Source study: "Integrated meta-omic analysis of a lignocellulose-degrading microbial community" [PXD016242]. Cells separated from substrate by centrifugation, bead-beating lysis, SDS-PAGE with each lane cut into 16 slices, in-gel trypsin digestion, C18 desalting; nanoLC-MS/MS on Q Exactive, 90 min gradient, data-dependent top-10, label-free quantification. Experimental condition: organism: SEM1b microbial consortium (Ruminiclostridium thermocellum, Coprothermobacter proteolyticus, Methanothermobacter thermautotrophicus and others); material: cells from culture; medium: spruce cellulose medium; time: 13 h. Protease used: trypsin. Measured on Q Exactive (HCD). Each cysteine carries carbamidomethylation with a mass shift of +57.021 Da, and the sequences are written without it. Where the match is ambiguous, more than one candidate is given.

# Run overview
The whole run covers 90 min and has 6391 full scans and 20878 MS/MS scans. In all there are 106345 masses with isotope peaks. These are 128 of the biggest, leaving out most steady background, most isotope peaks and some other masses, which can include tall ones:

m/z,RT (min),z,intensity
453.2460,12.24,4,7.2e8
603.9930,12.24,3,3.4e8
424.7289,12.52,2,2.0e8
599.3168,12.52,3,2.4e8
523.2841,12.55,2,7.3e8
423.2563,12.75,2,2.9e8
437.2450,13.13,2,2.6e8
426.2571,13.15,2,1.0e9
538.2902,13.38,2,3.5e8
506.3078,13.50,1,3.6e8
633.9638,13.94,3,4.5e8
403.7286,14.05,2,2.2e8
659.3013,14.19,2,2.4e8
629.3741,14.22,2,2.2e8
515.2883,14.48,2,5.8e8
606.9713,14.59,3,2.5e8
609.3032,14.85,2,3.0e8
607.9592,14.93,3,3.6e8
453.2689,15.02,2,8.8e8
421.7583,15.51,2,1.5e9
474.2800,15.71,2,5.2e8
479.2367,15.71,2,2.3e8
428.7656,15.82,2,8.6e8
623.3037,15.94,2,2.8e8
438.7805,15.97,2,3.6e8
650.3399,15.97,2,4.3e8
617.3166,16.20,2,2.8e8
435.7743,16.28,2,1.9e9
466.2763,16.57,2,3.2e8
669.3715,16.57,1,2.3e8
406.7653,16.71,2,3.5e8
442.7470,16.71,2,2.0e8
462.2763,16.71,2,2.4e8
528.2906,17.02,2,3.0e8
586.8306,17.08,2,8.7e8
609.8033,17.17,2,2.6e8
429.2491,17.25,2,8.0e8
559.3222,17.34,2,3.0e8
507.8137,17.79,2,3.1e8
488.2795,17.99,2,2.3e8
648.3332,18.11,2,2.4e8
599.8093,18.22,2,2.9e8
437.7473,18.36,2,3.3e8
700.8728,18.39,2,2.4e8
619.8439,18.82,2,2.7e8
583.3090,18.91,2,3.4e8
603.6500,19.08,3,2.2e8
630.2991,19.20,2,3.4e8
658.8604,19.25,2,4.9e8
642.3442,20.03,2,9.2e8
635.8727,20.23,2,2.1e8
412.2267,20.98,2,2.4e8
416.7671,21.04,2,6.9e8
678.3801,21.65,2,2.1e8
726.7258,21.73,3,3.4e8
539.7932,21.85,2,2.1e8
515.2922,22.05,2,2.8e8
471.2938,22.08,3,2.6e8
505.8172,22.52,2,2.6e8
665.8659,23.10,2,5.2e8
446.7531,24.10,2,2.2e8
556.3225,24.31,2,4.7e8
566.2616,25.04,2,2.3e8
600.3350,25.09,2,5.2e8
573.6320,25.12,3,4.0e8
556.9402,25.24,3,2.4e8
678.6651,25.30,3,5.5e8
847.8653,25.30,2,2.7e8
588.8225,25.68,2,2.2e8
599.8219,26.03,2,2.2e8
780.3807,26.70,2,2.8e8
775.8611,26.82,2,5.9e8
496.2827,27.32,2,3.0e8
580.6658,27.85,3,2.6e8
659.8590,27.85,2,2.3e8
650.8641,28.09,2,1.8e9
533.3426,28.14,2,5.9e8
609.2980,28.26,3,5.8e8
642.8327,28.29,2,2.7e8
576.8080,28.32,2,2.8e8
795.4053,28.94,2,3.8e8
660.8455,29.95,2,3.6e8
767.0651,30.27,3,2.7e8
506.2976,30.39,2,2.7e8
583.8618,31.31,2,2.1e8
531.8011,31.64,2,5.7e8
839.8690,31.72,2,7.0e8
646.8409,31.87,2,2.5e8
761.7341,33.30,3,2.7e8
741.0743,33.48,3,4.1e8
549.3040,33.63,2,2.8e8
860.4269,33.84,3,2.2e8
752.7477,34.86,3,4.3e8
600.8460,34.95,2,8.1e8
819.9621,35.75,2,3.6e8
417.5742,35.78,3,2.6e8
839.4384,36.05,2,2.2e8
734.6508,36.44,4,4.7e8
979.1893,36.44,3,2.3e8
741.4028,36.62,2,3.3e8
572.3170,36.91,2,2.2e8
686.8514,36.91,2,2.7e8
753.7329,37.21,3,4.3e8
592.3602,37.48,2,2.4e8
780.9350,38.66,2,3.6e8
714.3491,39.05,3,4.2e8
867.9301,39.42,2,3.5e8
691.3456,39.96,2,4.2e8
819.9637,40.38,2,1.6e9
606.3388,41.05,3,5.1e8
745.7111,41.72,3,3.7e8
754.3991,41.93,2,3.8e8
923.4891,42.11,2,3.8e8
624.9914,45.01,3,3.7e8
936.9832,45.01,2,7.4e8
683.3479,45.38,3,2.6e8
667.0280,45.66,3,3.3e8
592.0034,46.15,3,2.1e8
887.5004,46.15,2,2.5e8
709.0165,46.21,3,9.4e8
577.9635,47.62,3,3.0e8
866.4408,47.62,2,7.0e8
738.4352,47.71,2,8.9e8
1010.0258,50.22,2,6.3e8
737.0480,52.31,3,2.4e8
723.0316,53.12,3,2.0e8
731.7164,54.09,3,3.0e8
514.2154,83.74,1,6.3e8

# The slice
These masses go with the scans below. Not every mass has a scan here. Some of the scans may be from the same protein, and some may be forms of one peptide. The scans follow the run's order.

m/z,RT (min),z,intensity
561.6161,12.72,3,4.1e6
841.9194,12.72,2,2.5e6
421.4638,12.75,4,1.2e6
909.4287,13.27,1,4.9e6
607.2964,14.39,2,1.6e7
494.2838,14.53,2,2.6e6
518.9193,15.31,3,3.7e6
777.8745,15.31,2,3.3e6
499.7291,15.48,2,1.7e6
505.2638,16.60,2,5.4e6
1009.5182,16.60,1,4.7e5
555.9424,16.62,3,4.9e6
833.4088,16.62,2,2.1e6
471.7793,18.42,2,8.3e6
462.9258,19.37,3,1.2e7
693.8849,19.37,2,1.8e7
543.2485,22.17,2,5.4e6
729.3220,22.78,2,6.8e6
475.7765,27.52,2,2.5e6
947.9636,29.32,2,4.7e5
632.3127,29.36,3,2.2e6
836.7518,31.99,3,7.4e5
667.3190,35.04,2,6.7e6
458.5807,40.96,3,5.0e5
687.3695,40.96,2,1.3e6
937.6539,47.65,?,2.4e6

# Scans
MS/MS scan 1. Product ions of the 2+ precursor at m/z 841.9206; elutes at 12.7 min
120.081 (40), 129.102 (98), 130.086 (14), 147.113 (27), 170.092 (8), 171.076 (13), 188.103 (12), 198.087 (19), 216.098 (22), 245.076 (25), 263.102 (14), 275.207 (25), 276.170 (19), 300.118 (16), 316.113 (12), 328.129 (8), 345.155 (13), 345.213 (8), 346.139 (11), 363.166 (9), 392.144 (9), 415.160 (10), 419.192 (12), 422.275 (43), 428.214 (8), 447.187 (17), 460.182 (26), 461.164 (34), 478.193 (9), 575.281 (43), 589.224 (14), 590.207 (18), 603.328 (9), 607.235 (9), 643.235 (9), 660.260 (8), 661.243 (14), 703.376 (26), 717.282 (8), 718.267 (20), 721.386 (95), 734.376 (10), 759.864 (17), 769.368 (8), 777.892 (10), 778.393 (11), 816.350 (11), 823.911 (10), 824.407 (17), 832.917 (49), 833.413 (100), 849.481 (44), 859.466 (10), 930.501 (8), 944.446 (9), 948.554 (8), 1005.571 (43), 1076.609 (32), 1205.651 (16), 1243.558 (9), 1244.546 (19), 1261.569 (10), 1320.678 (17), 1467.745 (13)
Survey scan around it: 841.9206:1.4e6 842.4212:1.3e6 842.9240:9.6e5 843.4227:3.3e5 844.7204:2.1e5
Peak annotations: 147.11 -> y1 +K | 275.21 -> y2 +K | 422.28 -> y3 +F | 721.39 -> y6 +PSD | 849.48 -> y7 +K | 948.55 -> y8 +V | 1005.57 -> y9 +G | 1076.61 -> y10 +A | 1205.65 -> y11 +E | 603.33 -> y11 2+ | 1320.68 -> y12 +D | 1467.75 -> y13 +F | 734.38 -> y13 2+ | 777.89 -> y14 2+ +S | 216.10 -> b2 +QS | 363.17 -> b3 +F | 478.19 -> b4 +D | 607.24 -> b5 +E | 1261.57 -> b12 | 129.10 -> y1-H2O | 130.09 -> y1-NH3 | 703.38 -> y6-H2O | 198.09 -> b2-H2O | 345.16 -> b3-H2O | 346.14 -> b3-NH3 | 460.18 -> b4-H2O | 461.16 -> b4-NH3 | 589.22 -> b5-H2O | 590.21 -> b5-NH3 | 660.26 -> b6-H2O | 661.24 -> b6-NH3 | 717.28 -> b7-H2O | 718.27 -> b7-NH3 | 816.35 -> b8-H2O | 944.45 -> b9-H2O | 1243.56 -> b12-H2O | 1244.55 -> b12-NH3 | 759.86 -> b14-H2O 2+ | 188.10 -> a2 | 832.92 -> precursor-H2O 2+ | 833.41 -> precursor-NH3 2+ | 245.08 -> internal DE | 263.10 -> internal FD | 276.17 -> internal FK | 300.12 -> internal PSD | 316.11 -> internal DEA | 392.14 -> internal FDE | 428.21 -> internal KPSD | 447.19 -> internal PSDF | 575.28 -> internal PSDFK | 120.08 -> F immonium | 778.39 -> y14 2+ M+1
First choice: QSFDEAGVKPSDFKK
Estimated probability: 99%
Close rivals: n/a
Protein: Phenylacetate--CoA ligase (Cthe_2792, A3DJ62, Acetivibrio thermocellus)

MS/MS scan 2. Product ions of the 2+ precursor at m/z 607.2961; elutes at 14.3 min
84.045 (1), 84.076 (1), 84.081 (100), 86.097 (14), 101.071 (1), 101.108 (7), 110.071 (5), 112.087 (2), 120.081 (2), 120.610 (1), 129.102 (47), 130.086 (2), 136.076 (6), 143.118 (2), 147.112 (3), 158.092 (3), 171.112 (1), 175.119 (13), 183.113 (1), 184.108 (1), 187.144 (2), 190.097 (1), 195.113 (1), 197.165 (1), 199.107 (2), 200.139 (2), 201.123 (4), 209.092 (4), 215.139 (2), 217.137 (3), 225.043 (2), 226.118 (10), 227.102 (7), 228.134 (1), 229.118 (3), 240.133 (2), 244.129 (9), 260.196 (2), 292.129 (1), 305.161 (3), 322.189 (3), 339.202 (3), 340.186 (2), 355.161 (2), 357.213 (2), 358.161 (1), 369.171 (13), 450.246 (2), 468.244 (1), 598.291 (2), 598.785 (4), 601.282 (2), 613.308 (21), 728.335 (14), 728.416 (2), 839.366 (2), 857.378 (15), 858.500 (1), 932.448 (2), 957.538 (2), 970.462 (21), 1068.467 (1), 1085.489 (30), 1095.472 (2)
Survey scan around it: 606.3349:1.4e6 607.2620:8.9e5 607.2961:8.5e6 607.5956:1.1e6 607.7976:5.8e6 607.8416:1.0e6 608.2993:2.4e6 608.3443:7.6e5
Peak annotations: 175.12 -> y1 +R | 322.19 -> y2 +F | 450.25 -> y3 +Q | 613.31 -> y4 +Y | 728.34 -> y5 +D | 857.38 -> y6 +E | 970.46 -> y7 +L | 1085.49 -> y8 +D | 244.13 -> b2 +KD | 357.21 -> b3 +L | 601.28 -> b5 +ED | 158.09 -> y1-NH3 | 305.16 -> y2-NH3 | 839.37 -> y6-H2O | 1068.47 -> y8-NH3 | 226.12 -> b2-H2O | 227.10 -> b2-NH3 | 339.20 -> b3-H2O | 340.19 -> b3-NH3 | 468.24 -> b4-H2O | 101.11 -> a1 | 598.29 -> precursor-H2O 2+ | 598.79 -> precursor-NH3 2+ | 201.12 -> internal DL-CO | 229.12 -> internal DL | 292.13 -> internal YQ | 358.16 -> internal DLE | 84.05 -> E-H2O immonium | 84.08 -> K-NH3 immonium | 86.10 -> L/I immonium | 101.07 -> Q immonium | 112.09 -> R-NH3 immonium | 120.08 -> F immonium | 136.08 -> Y immonium
First choice: KDLEDYQFR
Estimated probability: 99%
Close rivals: n/a
Protein: Phenylacetate--CoA ligase (Cthe_2792, A3DJ62, Acetivibrio thermocellus)

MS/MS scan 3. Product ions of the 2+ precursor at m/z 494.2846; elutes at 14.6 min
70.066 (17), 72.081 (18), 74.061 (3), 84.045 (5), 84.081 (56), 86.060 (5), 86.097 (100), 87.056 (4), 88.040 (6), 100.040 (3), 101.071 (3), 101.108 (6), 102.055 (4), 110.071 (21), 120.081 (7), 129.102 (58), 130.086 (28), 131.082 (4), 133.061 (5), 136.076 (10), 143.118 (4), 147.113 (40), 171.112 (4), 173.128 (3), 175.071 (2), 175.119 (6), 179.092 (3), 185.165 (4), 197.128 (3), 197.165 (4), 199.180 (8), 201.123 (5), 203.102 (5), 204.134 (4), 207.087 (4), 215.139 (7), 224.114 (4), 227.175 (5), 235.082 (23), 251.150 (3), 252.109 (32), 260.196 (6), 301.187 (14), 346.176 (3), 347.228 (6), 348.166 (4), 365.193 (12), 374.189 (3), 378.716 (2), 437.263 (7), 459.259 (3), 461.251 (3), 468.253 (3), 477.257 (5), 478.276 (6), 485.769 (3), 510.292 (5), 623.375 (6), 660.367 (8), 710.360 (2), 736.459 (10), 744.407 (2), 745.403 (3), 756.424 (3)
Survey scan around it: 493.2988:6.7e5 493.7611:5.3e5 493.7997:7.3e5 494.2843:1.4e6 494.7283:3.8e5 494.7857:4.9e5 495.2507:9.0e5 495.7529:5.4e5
Peak annotations: 147.11 -> y1 +K | 260.20 -> y2 +I | 347.23 -> y3 +S | 510.29 -> y4 +Y | 623.38 -> y5 +L | 736.46 -> y6 +L | 437.26 -> y7 2+ +H | 252.11 -> b2 +NH | 365.19 -> b3 +L | 478.28 -> b4 +L | 129.10 -> y1-H2O | 130.09 -> y1-NH3 | 235.08 -> b2-NH3 | 348.17 -> b3-NH3 | 461.25 -> b4-NH3 | 710.36 -> b6-H2O | 87.06 -> a1 | 224.11 -> a2 | 485.77 -> precursor-NH3 2+ | 173.13 -> internal SI-CO | 199.18 -> internal LL-CO | 201.12 -> internal SI | 227.18 -> internal LL | 251.15 -> internal HL | 84.08 -> K-NH3 immonium | 86.10 -> L/I immonium | 101.11 -> K immonium | 110.07 -> H immonium | 136.08 -> Y immonium
First choice: NHLLYSIK
Estimated probability: 99%
Close rivals: n/a
Protein: Binding-protein-dependent transport systems inner membrane component (Cthe_1019, A3DE72, Acetivibrio thermocellus)

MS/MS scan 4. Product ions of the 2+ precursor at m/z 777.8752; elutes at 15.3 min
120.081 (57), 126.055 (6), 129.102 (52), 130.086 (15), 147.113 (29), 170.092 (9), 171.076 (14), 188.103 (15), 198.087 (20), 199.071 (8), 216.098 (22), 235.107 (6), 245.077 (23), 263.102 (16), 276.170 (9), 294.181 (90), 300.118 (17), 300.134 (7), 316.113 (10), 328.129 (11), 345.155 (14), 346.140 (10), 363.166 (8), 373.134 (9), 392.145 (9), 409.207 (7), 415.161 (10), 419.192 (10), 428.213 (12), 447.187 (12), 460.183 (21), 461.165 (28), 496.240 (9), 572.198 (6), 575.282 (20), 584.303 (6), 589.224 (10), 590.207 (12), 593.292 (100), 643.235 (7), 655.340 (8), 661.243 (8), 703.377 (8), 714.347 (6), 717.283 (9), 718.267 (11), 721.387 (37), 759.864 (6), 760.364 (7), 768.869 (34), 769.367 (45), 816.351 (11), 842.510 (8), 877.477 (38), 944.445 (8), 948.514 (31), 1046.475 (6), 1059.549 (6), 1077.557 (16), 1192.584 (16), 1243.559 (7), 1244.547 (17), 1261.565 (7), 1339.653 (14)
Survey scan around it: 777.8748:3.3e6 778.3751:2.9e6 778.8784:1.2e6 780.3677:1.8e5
Against scan 1, the neutral mass is about 128.09 Da lighter. The peaks in common include that scan's b2, b3, b12 and y1. Shifted by that mass: scan 1's y3 to 294.18 (y2 here), y6 to 593.29 (y5 here), y7 to 721.39 (y6 here), y9 to 877.48 (y8 here), y10 to 948.51 (y9 here).
Peak annotations: 147.11 -> y1 +K | 294.18 -> y2 +F | 409.21 -> y3 +D | 496.24 -> y4 +S | 593.29 -> y5 +P | 721.39 -> y6 +K | 877.48 -> y8 +GV | 948.51 -> y9 +A | 1077.56 -> y10 +E | 1192.58 -> y11 +D | 1339.65 -> y12 +F | 216.10 -> b2 +QS | 363.17 -> b3 +F | 1261.57 -> b12 | 129.10 -> y1-H2O | 130.09 -> y1-NH3 | 276.17 -> y2-H2O | 575.28 -> y5-H2O | 703.38 -> y6-H2O | 1059.55 -> y10-H2O | 198.09 -> b2-H2O | 199.07 -> b2-NH3 | 345.16 -> b3-H2O | 346.14 -> b3-NH3 | 460.18 -> b4-H2O | 461.17 -> b4-NH3 | 589.22 -> b5-H2O | 590.21 -> b5-NH3 | 661.24 -> b6-NH3 | 717.28 -> b7-H2O | 718.27 -> b7-NH3 | 816.35 -> b8-H2O | 944.45 -> b9-H2O | 1243.56 -> b12-H2O | 1244.55 -> b12-NH3 | 188.10 -> a2 | 768.87 -> precursor-H2O 2+ | 769.37 -> precursor-NH3 2+ | 235.11 -> internal SF | 245.08 -> internal DE | 263.10 -> internal FD | 300.12 -> internal PSD | 316.11 -> internal DEA | 373.13 -> internal DEAG | 392.15 -> internal FDE | 428.21 -> internal KPSD | 447.19 -> internal PSDF | 120.08 -> F immonium
First choice: QSFDEAGVKPSDFK
Estimated probability: 99%
Close rivals: n/a
Protein: Phenylacetate--CoA ligase (Cthe_2792, A3DJ62, Acetivibrio thermocellus)

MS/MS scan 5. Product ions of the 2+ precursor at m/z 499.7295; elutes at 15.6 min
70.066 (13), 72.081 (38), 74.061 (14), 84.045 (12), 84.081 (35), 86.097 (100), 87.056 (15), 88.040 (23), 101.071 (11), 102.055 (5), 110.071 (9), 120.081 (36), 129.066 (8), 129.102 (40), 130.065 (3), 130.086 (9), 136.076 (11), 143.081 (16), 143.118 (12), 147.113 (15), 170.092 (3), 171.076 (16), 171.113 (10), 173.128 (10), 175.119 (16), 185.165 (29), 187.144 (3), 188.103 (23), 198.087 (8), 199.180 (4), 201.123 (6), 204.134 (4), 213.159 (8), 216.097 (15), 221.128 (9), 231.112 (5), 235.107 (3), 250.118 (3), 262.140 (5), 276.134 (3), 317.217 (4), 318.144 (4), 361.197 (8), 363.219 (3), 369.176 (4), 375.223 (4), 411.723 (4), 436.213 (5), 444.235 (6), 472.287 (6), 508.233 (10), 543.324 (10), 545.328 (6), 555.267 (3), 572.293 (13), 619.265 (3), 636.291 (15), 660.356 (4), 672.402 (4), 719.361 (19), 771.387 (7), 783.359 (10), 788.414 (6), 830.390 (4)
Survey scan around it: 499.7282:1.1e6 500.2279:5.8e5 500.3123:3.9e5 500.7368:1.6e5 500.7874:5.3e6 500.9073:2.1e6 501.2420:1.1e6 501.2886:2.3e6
Peak annotations: 175.12 -> y1 +R | 361.20 -> y2 +W | 508.23 -> y3 +M[+15.9949] | 636.29 -> y4 +Q | 783.36 -> y5 +F | 216.10 -> b2 +NT | 444.24 -> y3-CH4SO | 572.29 -> y4-CH4SO | 619.27 -> y4-NH3 | 719.36 -> y5-CH4SO | 198.09 -> b2-H2O | 87.06 -> a1 | 188.10 -> a2 | 74.06 -> T immonium | 84.05 -> Q-NH3 immonium | 101.07 -> Q immonium | 120.08 -> F immonium
First choice: NTFQM[+15.9949]WR
Estimated probability: 99%
Close rivals: n/a
Protein: Binding-protein-dependent transport systems inner membrane component (Cthe_1019, A3DE72, Acetivibrio thermocellus)

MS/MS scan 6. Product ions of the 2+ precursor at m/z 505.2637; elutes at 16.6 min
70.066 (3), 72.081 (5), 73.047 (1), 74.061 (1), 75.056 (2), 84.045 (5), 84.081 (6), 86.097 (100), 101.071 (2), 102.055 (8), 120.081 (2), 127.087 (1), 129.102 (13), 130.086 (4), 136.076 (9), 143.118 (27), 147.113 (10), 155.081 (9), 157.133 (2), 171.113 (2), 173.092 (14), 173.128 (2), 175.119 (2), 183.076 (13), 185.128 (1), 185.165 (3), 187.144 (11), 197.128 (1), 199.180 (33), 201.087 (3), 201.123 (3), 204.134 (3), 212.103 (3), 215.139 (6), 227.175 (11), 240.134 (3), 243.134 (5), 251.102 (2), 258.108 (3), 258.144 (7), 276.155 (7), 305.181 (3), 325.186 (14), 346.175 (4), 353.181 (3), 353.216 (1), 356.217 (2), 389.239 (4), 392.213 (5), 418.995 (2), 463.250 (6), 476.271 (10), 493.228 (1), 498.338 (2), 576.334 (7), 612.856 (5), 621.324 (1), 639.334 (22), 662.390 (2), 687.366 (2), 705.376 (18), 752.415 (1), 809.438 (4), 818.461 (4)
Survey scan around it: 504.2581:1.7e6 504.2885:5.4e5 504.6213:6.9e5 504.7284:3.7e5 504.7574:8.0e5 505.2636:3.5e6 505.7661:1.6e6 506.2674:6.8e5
Peak annotations: 147.11 -> y1 +K | 276.16 -> y2 +E | 389.24 -> y3 +L | 476.27 -> y4 +S | 639.33 -> y5 +Y | 752.42 -> y6 +I | 809.44 -> y7 +G | 201.09 -> b2 +EA | 258.11 -> b3 +G | 129.10 -> y1-H2O | 130.09 -> y1-NH3 | 258.14 -> y2-H2O | 621.32 -> y5-H2O | 183.08 -> b2-H2O | 353.18 -> b4-H2O | 102.06 -> a1 | 173.09 -> a2 | 143.12 -> internal GI-CO | 171.11 -> internal GI | 173.13 -> internal SL-CO | 201.12 -> internal SL | 215.14 -> internal LE-CO | 243.13 -> internal LE | 251.10 -> internal YS | 493.23 -> internal YSLE | 84.05 -> E-H2O immonium | 84.08 -> K-NH3 immonium | 86.10 -> L/I immonium | 136.08 -> Y immonium
First choice: EAGIYSLEK
Estimated probability: 99%
Close rivals: n/a
Protein: Aminotransferase (Cthe_0363, A3DCC2, Acetivibrio thermocellus)

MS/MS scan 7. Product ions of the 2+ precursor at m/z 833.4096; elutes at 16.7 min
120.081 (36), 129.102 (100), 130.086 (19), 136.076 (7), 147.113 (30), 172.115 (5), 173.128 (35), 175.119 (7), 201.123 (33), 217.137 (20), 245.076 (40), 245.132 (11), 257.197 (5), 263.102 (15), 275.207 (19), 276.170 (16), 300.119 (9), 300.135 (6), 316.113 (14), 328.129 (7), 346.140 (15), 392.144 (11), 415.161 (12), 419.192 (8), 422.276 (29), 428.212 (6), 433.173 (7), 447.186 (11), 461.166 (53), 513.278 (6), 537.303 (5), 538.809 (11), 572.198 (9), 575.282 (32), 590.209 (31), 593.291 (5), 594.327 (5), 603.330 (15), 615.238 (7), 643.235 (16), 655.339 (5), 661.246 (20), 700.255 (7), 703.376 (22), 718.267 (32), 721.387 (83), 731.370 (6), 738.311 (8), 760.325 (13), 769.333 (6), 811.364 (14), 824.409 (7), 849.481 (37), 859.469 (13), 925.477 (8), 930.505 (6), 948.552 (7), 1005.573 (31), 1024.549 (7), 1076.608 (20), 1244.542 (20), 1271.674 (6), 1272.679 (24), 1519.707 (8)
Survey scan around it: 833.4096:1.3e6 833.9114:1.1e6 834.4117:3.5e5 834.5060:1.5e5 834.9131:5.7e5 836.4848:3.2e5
Relative to scan 1, the neutral mass is about 17.02 Da lighter. The peaks in common include scan 1's y2, y3, y6, y7, y8, y9, y10 and y11 2+. Moved by the same mass: scan 1's b3 to 346.14, b4 to 461.17, b5 to 590.21, b12 to 1244.54.
Peak annotations: 147.11 -> y1 +K | 275.21 -> y2 +K | 422.28 -> y3 +F | 537.30 -> y4 +D | 721.39 -> y6 +PS | 849.48 -> y7 +K | 948.55 -> y8 +V | 1005.57 -> y9 +G | 1076.61 -> y10 +A | 538.81 -> y10 2+ | 603.33 -> y11 2+ +E | 346.14 -> b3 +[-17.0265]-QSF | 461.17 -> b4 +D | 590.21 -> b5 +E | 661.25 -> b6 +A | 718.27 -> b7 +G | 1244.54 -> b12 | 1519.71 -> b14 +FK | 129.10 -> y1-H2O | 130.09 -> y1-NH3 | 257.20 -> y2-H2O | 703.38 -> y6-H2O | 594.33 -> y11-H2O 2+ | 328.13 -> b3-H2O | 572.20 -> b5-H2O | 643.24 -> b6-H2O | 700.26 -> b7-H2O | 433.17 -> a4 | 824.41 -> precursor-H2O 2+ | 245.08 -> internal DE | 263.10 -> internal FD | 276.17 -> internal FK | 300.12 -> internal PSD | 316.11 -> internal DEA | 392.14 -> internal FDE | 428.21 -> internal KPSD | 447.19 -> internal PSDF | 575.28 -> internal PSDFK | 120.08 -> F immonium
First choice: [-17.0265]-QSFDEAGVKPSDFKK
Estimated probability: 99%
Close rivals: n/a
Protein: Phenylacetate--CoA ligase (Cthe_2792, A3DJ62, Acetivibrio thermocellus)

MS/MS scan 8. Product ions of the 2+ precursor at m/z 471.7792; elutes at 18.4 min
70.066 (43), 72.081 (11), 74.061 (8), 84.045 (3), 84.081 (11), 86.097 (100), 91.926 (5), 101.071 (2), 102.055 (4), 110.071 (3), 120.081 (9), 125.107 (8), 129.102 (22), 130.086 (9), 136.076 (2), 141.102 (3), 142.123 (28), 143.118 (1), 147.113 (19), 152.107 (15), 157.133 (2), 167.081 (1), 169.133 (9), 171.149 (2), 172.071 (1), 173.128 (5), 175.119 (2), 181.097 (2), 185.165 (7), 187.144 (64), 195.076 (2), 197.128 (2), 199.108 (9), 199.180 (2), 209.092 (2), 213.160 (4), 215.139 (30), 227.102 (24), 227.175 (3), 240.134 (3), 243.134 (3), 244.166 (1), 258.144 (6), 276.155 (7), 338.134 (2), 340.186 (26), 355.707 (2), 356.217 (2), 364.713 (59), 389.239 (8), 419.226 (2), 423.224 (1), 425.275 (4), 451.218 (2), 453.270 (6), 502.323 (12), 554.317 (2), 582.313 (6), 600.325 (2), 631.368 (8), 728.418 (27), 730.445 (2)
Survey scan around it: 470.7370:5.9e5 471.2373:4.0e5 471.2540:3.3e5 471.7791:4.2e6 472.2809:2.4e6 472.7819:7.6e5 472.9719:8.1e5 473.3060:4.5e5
Peak annotations: 147.11 -> y1 +K | 276.16 -> y2 +E | 389.24 -> y3 +L | 502.32 -> y4 +L | 631.37 -> y5 +E | 728.42 -> y6 +P | 364.71 -> y6 2+ | 215.14 -> b2 +LT | 554.32 -> b5 +PEL | 129.10 -> y1-H2O | 130.09 -> y1-NH3 | 258.14 -> y2-H2O | 355.71 -> y6-H2O 2+ | 197.13 -> b2-H2O | 423.22 -> b4-H2O | 187.14 -> a2 | 181.10 -> internal TP-H2O | 199.11 -> internal TP | 199.18 -> internal LL-CO | 209.09 -> internal PE-H2O | 227.10 -> internal PE | 227.18 -> internal LL | 243.13 -> internal EL | 340.19 -> internal PEL | 356.22 -> internal ELL | 453.27 -> internal PELL | 582.31 -> internal PELLE | 70.07 -> P immonium | 74.06 -> T immonium | 84.05 -> E-H2O immonium | 84.08 -> K-NH3 immonium | 86.10 -> L/I immonium | 102.06 -> E immonium
First choice: LTPELLEK
Estimated probability: 99%
Close rivals: n/a
Protein: Aminotransferase (Cthe_0363, A3DCC2, Acetivibrio thermocellus)

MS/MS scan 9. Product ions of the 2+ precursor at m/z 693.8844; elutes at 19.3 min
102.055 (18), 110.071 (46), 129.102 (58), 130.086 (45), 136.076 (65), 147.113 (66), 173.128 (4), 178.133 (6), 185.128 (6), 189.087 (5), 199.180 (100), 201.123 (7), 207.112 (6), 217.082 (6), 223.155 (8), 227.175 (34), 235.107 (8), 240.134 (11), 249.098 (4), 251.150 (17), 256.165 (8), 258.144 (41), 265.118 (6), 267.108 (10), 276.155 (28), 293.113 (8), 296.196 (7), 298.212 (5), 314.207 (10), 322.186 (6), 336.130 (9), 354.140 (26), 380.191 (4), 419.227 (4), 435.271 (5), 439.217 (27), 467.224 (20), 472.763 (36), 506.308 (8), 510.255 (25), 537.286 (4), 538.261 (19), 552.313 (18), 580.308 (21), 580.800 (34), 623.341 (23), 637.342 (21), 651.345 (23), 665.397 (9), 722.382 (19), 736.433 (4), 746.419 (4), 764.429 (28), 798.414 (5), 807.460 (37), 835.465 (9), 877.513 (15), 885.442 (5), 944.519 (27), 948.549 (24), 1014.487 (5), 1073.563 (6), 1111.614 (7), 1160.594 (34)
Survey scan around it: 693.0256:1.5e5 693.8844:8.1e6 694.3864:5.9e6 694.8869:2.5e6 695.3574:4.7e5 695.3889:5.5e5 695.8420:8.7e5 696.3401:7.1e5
Peak annotations: 147.11 -> y1 +K | 276.16 -> y2 +E | 439.22 -> y3 +Y | 510.26 -> y4 +A | 623.34 -> y5 +L | 807.46 -> y7 +LA | 944.52 -> y8 +H | 472.76 -> y8 2+ | 1073.56 -> y9 +E | 537.29 -> y9 2+ | 1160.59 -> y10 +S | 580.80 -> y10 2+ | 637.34 -> y11 2+ +L | 227.18 -> b2 +LL | 314.21 -> b3 +S | 580.31 -> b5 +EH | 764.43 -> b7 +LA | 877.51 -> b8 +L | 948.55 -> b9 +A | 1111.61 -> b10 +Y | 129.10 -> y1-H2O | 130.09 -> y1-NH3 | 258.14 -> y2-H2O | 296.20 -> b3-H2O | 746.42 -> b7-H2O | 199.18 -> a2 | 552.31 -> a5 | 736.43 -> a7 | 173.13 -> internal LS-CO | 185.13 -> internal LA | 189.09 -> internal SE-CO | 201.12 -> internal LS | 207.11 -> internal AY-CO | 217.08 -> internal SE | 223.16 -> internal HL-CO | 235.11 -> internal AY | 249.10 -> internal EH-H2O | 251.15 -> internal HL | 256.17 -> internal ALA | 265.12 -> internal YE-CO | 267.11 -> internal EH | 293.11 -> internal YE | 298.21 -> internal LAL | 322.19 -> internal HLA | 336.13 -> internal SEH-H2O | 354.14 -> internal SEH | 380.19 -> internal EHL | 419.23 -> internal ALAY | 435.27 -> internal HLAL | 467.22 -> internal LSEH | 102.06 -> E immonium | 110.07 -> H immonium | 136.08 -> Y immonium
First choice: LLSEHLALAYEK
Estimated probability: 90%
Close rivals: LLSEHALLAYEK, probability 10%
These differ by one swap of neighbours.
Protein: Phenylacetate--CoA ligase (Cthe_2792, A3DJ62, Acetivibrio thermocellus)

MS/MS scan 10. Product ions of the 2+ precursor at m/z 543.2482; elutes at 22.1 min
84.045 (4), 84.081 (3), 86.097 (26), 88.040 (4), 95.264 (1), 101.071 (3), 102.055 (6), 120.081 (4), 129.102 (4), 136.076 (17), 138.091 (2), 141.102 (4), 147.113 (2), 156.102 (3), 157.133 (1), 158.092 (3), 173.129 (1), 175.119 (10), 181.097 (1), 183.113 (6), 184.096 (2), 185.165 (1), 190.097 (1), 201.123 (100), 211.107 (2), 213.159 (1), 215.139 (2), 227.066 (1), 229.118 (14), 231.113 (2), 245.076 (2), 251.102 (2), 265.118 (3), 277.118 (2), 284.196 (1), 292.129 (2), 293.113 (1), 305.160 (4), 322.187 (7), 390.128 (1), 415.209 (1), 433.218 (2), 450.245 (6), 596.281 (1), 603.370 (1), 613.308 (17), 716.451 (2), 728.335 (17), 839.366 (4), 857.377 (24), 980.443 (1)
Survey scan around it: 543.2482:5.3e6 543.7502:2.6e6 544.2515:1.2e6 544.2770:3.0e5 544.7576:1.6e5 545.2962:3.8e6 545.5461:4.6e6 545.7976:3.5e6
Relative to scan 2, this peptide measures about 128.10 Da lighter. Shared peaks include that scan's y1, y2, y3, y4, y5 and y6. Shifted by that mass: scan 2's b3 to 229.12 (b2 here).
Peak annotations: 175.12 -> y1 +R | 322.19 -> y2 +F | 450.25 -> y3 +Q | 613.31 -> y4 +Y | 728.34 -> y5 +D | 857.38 -> y6 +E | 229.12 -> b2 +DL | 158.09 -> y1-NH3 | 305.16 -> y2-NH3 | 433.22 -> y3-NH3 | 596.28 -> y4-NH3 | 839.37 -> y6-H2O | 211.11 -> b2-H2O | 88.04 -> a1 | 201.12 -> a2 | 227.07 -> internal ED-H2O | 245.08 -> internal ED | 292.13 -> internal YQ | 84.05 -> E-H2O immonium | 86.10 -> L/I immonium | 101.07 -> Q immonium | 102.06 -> E immonium | 120.08 -> F immonium | 136.08 -> Y immonium
First choice: DLEDYQFR
Estimated probability: 99%
Close rivals: n/a
Protein: Phenylacetate--CoA ligase (Cthe_2792, A3DJ62, Acetivibrio thermocellus)

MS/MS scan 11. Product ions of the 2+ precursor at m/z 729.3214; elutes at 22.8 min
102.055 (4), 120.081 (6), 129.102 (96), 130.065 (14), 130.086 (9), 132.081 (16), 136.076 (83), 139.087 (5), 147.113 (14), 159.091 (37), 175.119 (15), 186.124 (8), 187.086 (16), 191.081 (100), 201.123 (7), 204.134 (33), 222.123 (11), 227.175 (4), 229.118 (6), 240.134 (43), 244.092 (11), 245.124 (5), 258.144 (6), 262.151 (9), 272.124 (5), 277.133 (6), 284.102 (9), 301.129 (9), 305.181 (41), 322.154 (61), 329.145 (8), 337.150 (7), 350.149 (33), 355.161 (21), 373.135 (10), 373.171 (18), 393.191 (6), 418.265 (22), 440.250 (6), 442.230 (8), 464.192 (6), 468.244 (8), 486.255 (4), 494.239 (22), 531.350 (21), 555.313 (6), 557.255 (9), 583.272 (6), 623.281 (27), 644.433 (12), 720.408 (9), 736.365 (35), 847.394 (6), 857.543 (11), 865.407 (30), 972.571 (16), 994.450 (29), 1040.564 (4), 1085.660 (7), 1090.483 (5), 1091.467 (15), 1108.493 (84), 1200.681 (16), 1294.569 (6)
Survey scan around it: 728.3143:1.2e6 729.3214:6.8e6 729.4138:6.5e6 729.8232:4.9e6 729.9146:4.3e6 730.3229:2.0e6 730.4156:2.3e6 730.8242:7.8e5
Peak annotations: 175.12 -> y1 +R | 262.15 -> y2 +S | 393.19 -> y3 +M | 494.24 -> y4 +T | 623.28 -> y5 +E | 736.37 -> y6 +I | 865.41 -> y7 +E | 994.45 -> y8 +E | 1108.49 -> y9 +N | 1294.57 -> y10 +W | 350.15 -> b2 +YW | 464.19 -> b3 +N | 245.12 -> y2-NH3 | 847.39 -> y7-H2O | 1090.48 -> y9-H2O | 1091.47 -> y9-NH3 | 322.15 -> a2 | 244.09 -> internal NE | 301.13 -> internal WN | 373.14 -> internal NEE | 102.06 -> E immonium | 136.08 -> Y immonium | 159.09 -> W immonium
First choice: YWNEEIETMSR
Estimated probability: 99%
Close rivals: n/a
Protein: Phenylacetate--CoA ligase (Cthe_2792, A3DJ62, Acetivibrio thermocellus)

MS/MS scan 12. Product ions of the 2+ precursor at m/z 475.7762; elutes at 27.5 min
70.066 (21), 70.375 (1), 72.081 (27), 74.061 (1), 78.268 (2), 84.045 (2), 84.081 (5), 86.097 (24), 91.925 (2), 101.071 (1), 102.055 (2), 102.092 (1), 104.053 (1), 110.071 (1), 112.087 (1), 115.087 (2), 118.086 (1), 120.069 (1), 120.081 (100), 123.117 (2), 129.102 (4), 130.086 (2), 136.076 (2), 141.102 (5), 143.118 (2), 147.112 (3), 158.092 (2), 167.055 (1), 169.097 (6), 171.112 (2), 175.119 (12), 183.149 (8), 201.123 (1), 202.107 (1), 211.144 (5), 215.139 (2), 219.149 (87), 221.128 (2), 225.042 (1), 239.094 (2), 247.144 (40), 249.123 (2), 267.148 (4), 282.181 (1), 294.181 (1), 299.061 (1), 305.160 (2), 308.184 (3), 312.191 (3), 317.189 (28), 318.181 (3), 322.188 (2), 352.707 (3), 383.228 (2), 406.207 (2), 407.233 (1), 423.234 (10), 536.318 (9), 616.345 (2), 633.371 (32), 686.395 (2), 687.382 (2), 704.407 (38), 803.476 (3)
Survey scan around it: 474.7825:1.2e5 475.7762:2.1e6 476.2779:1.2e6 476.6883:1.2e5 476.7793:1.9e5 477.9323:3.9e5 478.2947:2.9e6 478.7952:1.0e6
Peak annotations: 175.12 -> y1 +R | 322.19 -> y2 +F | 423.23 -> y3 +T | 536.32 -> y4 +L | 633.37 -> y5 +P | 317.19 -> y5 2+ | 704.41 -> y6 +A | 352.71 -> y6 2+ | 803.48 -> y7 +V | 247.14 -> b2 +FV | 318.18 -> b3 +A | 158.09 -> y1-NH3 | 305.16 -> y2-NH3 | 406.21 -> y3-NH3 | 616.35 -> y5-NH3 | 308.18 -> y5-H2O 2+ | 686.40 -> y6-H2O | 687.38 -> y6-NH3 | 219.15 -> a2 | 141.10 -> internal AP-CO | 143.12 -> internal VA-CO | 169.10 -> internal AP | 171.11 -> internal VA | 183.15 -> internal PL-CO | 211.14 -> internal PL | 215.14 -> internal LT | 221.13 -> internal TF-CO | 249.12 -> internal TF | 282.18 -> internal APL | 294.18 -> internal PLT-H2O | 312.19 -> internal PLT | 383.23 -> internal APLT | 70.07 -> P immonium | 72.08 -> V immonium | 74.06 -> T immonium | 86.10 -> L/I immonium | 112.09 -> R-NH3 immonium | 120.08 -> F immonium
First choice: FVAPLTFR
Estimated probability: 99%
Close rivals: n/a
Protein: Coenzyme A biosynthesis bifunctional protein CoaBC (coaBC, A3DF16, Acetivibrio thermocellus)

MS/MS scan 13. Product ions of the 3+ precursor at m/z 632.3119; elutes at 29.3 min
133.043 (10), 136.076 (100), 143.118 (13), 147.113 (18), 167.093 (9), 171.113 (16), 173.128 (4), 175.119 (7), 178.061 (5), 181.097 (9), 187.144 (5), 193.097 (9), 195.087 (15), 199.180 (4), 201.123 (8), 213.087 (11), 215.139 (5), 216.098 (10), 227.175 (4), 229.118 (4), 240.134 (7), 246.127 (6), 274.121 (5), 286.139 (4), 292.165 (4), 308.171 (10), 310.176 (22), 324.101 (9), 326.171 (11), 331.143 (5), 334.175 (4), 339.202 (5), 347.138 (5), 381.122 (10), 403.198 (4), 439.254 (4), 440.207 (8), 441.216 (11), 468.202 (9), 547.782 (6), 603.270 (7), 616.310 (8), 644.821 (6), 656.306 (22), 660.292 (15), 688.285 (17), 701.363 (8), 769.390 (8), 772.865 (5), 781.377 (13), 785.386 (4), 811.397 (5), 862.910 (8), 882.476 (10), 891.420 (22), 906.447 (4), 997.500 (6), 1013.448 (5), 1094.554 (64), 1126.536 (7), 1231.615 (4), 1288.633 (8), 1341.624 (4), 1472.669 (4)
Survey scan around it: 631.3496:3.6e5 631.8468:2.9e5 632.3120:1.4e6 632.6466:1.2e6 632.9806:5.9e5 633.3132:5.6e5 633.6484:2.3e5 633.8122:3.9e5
Peak annotations: 147.11 -> y1 +K | 310.18 -> y2 +Y | 441.22 -> y3 +M | 656.31 -> y5 +SQ | 769.39 -> y6 +I | 882.48 -> y7 +L | 997.50 -> y8 +D | 1094.55 -> y9 +P | 547.78 -> y9 2+ | 1231.62 -> y10 +H | 616.31 -> y10 2+ | 1288.63 -> y11 +G | 644.82 -> y11 2+ | 701.36 -> y12 2+ +L | 781.38 -> y13 2+ +C | 862.91 -> y14 2+ +Y | 891.42 -> y15 2+ +G | 171.11 -> b2 +LG | 334.18 -> b3 +Y | 1013.45 -> b9 | 1126.54 -> b10 +L | 292.17 -> y2-H2O | 772.87 -> y13-NH3 2+ | 143.12 -> a2 | 167.09 -> internal GH-CO | 173.13 -> internal IS-CO | 195.09 -> internal GH | 199.18 -> internal LI-CO | 201.12 -> internal IS | 213.09 -> internal PD | 216.10 -> internal SQ | 227.18 -> internal LI | 229.12 -> internal DL | 246.13 -> internal CL-CO | 274.12 -> internal CL | 308.17 -> internal LGH | 324.10 -> internal YC | 326.17 -> internal PDL | 331.14 -> internal CLG | 347.14 -> internal SQM | 381.12 -> internal GYC | 439.25 -> internal PDLI | 468.20 -> internal CLGH | 133.04 -> C(cam) immonium | 136.08 -> Y immonium
First choice: LGYCLGHPDLISQMYK
Estimated probability: 99%
Close rivals: n/a
Protein: Aminotransferase (Cthe_0363, A3DCC2, Acetivibrio thermocellus)

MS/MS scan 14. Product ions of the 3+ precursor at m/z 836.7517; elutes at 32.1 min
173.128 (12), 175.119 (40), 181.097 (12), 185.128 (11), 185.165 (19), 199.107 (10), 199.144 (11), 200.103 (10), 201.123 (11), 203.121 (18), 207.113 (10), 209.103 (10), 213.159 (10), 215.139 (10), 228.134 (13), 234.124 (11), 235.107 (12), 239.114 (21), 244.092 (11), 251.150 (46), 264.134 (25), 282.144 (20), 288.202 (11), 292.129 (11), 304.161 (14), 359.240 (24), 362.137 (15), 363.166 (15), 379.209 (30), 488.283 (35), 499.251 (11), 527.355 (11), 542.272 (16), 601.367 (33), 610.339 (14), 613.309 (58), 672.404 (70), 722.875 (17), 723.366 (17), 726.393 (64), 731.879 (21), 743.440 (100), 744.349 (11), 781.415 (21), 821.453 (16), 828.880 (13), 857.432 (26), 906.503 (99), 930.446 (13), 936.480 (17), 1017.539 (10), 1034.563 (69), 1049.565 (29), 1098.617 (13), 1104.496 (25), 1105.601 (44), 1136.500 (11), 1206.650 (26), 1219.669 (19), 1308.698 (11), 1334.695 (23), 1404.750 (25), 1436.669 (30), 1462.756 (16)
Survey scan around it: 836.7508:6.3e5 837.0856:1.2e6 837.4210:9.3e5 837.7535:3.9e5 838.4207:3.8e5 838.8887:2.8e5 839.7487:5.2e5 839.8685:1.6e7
Peak annotations: 175.12 -> y1 +R | 288.20 -> y2 +L | 359.24 -> y3 +A | 488.28 -> y4 +E | 601.37 -> y5 +I | 672.40 -> y6 +A | 743.44 -> y7 +A | 906.50 -> y8 +Y | 1034.56 -> y9 +Q | 1105.60 -> y10 +A | 1206.65 -> y11 +T | 1404.75 -> y13 +PT | 251.15 -> b2 +IH | 379.21 -> b3 +Q | 542.27 -> b4 +Y | 613.31 -> b5 +A | 726.39 -> b6 +I | 857.43 -> b7 +M | 1104.50 -> b9 +CS | 1017.54 -> y9-NH3 | 181.10 -> internal PT-H2O | 185.13 -> internal AI | 199.11 -> internal PT | 200.10 -> internal AQ | 207.11 -> internal YA-CO | 235.11 -> internal YA | 264.13 -> internal QY-CO | 292.13 -> internal QY | 363.17 -> internal QYA | 499.25 -> internal PTTAQ
First choice: IHQYAIMCSPTTAQYAAIEALR
Estimated probability: 99%
Close rivals: n/a
Protein: Aminotransferase (Cthe_0363, A3DCC2, Acetivibrio thermocellus)

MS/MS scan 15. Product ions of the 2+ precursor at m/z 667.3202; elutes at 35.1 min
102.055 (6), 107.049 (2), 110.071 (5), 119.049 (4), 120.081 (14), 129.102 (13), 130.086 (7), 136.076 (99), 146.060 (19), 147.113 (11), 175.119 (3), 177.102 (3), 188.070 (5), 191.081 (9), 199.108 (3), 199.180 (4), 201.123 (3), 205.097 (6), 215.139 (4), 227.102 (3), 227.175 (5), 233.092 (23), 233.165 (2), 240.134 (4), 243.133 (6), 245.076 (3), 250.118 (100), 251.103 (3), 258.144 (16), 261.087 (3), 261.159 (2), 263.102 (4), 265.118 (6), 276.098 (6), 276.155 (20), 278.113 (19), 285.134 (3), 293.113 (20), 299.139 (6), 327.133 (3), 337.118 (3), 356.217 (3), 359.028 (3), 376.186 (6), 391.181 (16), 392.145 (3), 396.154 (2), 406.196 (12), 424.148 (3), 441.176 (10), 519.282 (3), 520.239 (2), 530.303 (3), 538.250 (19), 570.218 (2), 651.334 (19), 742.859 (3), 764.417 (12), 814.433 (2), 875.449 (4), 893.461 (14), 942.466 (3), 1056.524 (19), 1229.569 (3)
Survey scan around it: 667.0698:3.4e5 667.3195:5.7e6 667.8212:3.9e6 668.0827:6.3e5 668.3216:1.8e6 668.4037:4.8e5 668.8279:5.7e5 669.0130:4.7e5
Peak annotations: 147.11 -> y1 +K | 276.16 -> y2 +E | 391.18 -> y3 +D | 538.25 -> y4 +F | 651.33 -> y5 +L | 764.42 -> y6 +I | 893.46 -> y7 +E | 1056.52 -> y8 +Y | 278.11 -> b2 +NY | 441.18 -> b3 +Y | 570.22 -> b4 +E | 129.10 -> y1-H2O | 130.09 -> y1-NH3 | 258.14 -> y2-H2O | 520.24 -> y4-H2O | 875.45 -> y7-H2O | 261.09 -> b2-NH3 | 424.15 -> b3-NH3 | 250.12 -> a2 | 199.18 -> internal IL-CO | 215.14 -> internal EI-CO | 227.18 -> internal IL | 233.17 -> internal LF-CO | 243.13 -> internal EI | 245.08 -> internal DE | 261.16 -> internal LF | 263.10 -> internal FD | 265.12 -> internal YE-CO | 293.11 -> internal YE | 299.14 -> internal YY-CO | 327.13 -> internal YY | 356.22 -> internal EIL | 376.19 -> internal LFD | 392.15 -> internal FDE | 406.20 -> internal YEI | 519.28 -> internal YEIL | 102.06 -> E immonium | 120.08 -> F immonium | 136.08 -> Y immonium
First choice: NYYEILFDEK
Estimated probability: 99%
Close rivals: n/a
Protein: Binding-protein-dependent transport systems inner membrane component (Cthe_1019, A3DE72, Acetivibrio thermocellus)

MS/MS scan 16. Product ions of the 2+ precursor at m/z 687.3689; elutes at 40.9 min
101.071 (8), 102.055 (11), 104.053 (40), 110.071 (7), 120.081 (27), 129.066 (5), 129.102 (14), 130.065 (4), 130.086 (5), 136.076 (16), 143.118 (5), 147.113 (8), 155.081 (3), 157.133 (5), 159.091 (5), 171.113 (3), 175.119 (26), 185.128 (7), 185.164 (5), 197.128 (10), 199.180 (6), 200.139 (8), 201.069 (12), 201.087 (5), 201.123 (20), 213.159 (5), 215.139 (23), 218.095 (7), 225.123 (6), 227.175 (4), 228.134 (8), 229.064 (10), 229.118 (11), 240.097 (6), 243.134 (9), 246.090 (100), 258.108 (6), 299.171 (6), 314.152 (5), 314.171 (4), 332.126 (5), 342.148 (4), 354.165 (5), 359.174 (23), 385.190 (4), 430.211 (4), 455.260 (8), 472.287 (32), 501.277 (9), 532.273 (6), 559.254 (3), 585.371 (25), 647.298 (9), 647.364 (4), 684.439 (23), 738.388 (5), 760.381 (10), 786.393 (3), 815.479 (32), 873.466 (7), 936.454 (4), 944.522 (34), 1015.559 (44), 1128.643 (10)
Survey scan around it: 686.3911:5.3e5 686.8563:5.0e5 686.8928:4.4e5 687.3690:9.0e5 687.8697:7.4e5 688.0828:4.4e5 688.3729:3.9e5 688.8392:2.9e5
Peak annotations: 175.12 -> y1 +R | 472.29 -> y4 +PTV | 585.37 -> y5 +L | 684.44 -> y6 +V | 815.48 -> y7 +M | 944.52 -> y8 +E | 1015.56 -> y9 +A | 1128.64 -> y10 +I | 246.09 -> b2 +MN | 359.17 -> b3 +I | 430.21 -> b4 +A | 559.25 -> b5 +E | 455.26 -> y4-NH3 | 229.06 -> b2-NH3 | 342.15 -> b3-NH3 | 218.10 -> a2 | 157.13 -> internal IA-CO | 185.13 -> internal IA | 185.16 -> internal VL-CO | 200.14 -> internal NI-CO | 201.09 -> internal AE | 201.12 -> internal TV | 213.16 -> internal VL | 228.13 -> internal NI | 299.17 -> internal NIA | 314.17 -> internal IAE | 332.13 -> internal AEM | 102.06 -> E immonium | 104.05 -> M immonium
First choice: MNIAEMVLPTVR
Estimated probability: 99%
Close rivals: n/a
Protein: Aminotransferase (Cthe_0363, A3DCC2, Acetivibrio thermocellus)

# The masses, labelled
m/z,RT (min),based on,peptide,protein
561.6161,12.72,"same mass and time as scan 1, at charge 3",QSFDEAGVKPSDFKK,Phenylacetate--CoA ligase (A3DJ62)
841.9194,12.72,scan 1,QSFDEAGVKPSDFKK,Phenylacetate--CoA ligase (A3DJ62)
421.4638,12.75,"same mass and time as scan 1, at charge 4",QSFDEAGVKPSDFKK,Phenylacetate--CoA ligase (A3DJ62)
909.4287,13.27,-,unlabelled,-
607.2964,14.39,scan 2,KDLEDYQFR,Phenylacetate--CoA ligase (A3DJ62)
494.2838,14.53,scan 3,NHLLYSIK,Binding-protein-dependent transport systems inner membrane component (A3DE72)
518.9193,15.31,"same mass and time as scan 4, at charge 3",QSFDEAGVKPSDFK,Phenylacetate--CoA ligase (A3DJ62)
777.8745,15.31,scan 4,QSFDEAGVKPSDFK,Phenylacetate--CoA ligase (A3DJ62)
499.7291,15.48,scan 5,NTFQM[+15.9949]WR,Binding-protein-dependent transport systems inner membrane component (A3DE72)
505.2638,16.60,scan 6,EAGIYSLEK,Aminotransferase (A3DCC2)
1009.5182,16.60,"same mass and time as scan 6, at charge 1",EAGIYSLEK,Aminotransferase (A3DCC2)
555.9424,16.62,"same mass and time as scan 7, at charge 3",[-17.0265]-QSFDEAGVKPSDFKK,Phenylacetate--CoA ligase (A3DJ62)
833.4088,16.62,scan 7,[-17.0265]-QSFDEAGVKPSDFKK,Phenylacetate--CoA ligase (A3DJ62)
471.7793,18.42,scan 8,LTPELLEK,Aminotransferase (A3DCC2)
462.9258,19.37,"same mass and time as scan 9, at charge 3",LLSEHLALAYEK,Phenylacetate--CoA ligase (A3DJ62)
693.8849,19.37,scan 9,LLSEHLALAYEK,Phenylacetate--CoA ligase (A3DJ62)
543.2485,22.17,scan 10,DLEDYQFR,Phenylacetate--CoA ligase (A3DJ62)
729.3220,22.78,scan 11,YWNEEIETMSR,Phenylacetate--CoA ligase (A3DJ62)
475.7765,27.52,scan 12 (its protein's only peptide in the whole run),FVAPLTFR,coaBC (rests on one peptide)
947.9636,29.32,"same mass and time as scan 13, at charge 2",LGYCLGHPDLISQMYK,Aminotransferase (A3DCC2)
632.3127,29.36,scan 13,LGYCLGHPDLISQMYK,Aminotransferase (A3DCC2)
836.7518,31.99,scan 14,IHQYAIMCSPTTAQYAAIEALR,Aminotransferase (A3DCC2)
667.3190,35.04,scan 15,NYYEILFDEK,Binding-protein-dependent transport systems inner membrane component (A3DE72)
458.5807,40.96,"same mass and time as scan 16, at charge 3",MNIAEMVLPTVR,Aminotransferase (A3DCC2)
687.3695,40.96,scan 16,MNIAEMVLPTVR,Aminotransferase (A3DCC2)
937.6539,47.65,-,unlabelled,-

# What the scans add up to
- Scans 1, 2, 4, 7, 9, 10 and 11: 6 peptides of Phenylacetate--CoA ligase (Cthe_2792, A3DJ62, Acetivibrio thermocellus). These scans cover residues 6-37 and 43-57 of its 440 residues.
- Scans 3, 5 and 15: 3 peptides of Binding-protein-dependent transport systems inner membrane component (Cthe_1019, A3DE72, Acetivibrio thermocellus). These scans cover residues 19-26, 79-88 and 288-294 of its 327 residues.
- Scans 6, 8, 13, 14 and 16: 5 peptides of Aminotransferase (Cthe_0363, A3DCC2, Acetivibrio thermocellus). These scans cover residues 1-12, 50-58, 152-159 and 245-282 of its 390 residues.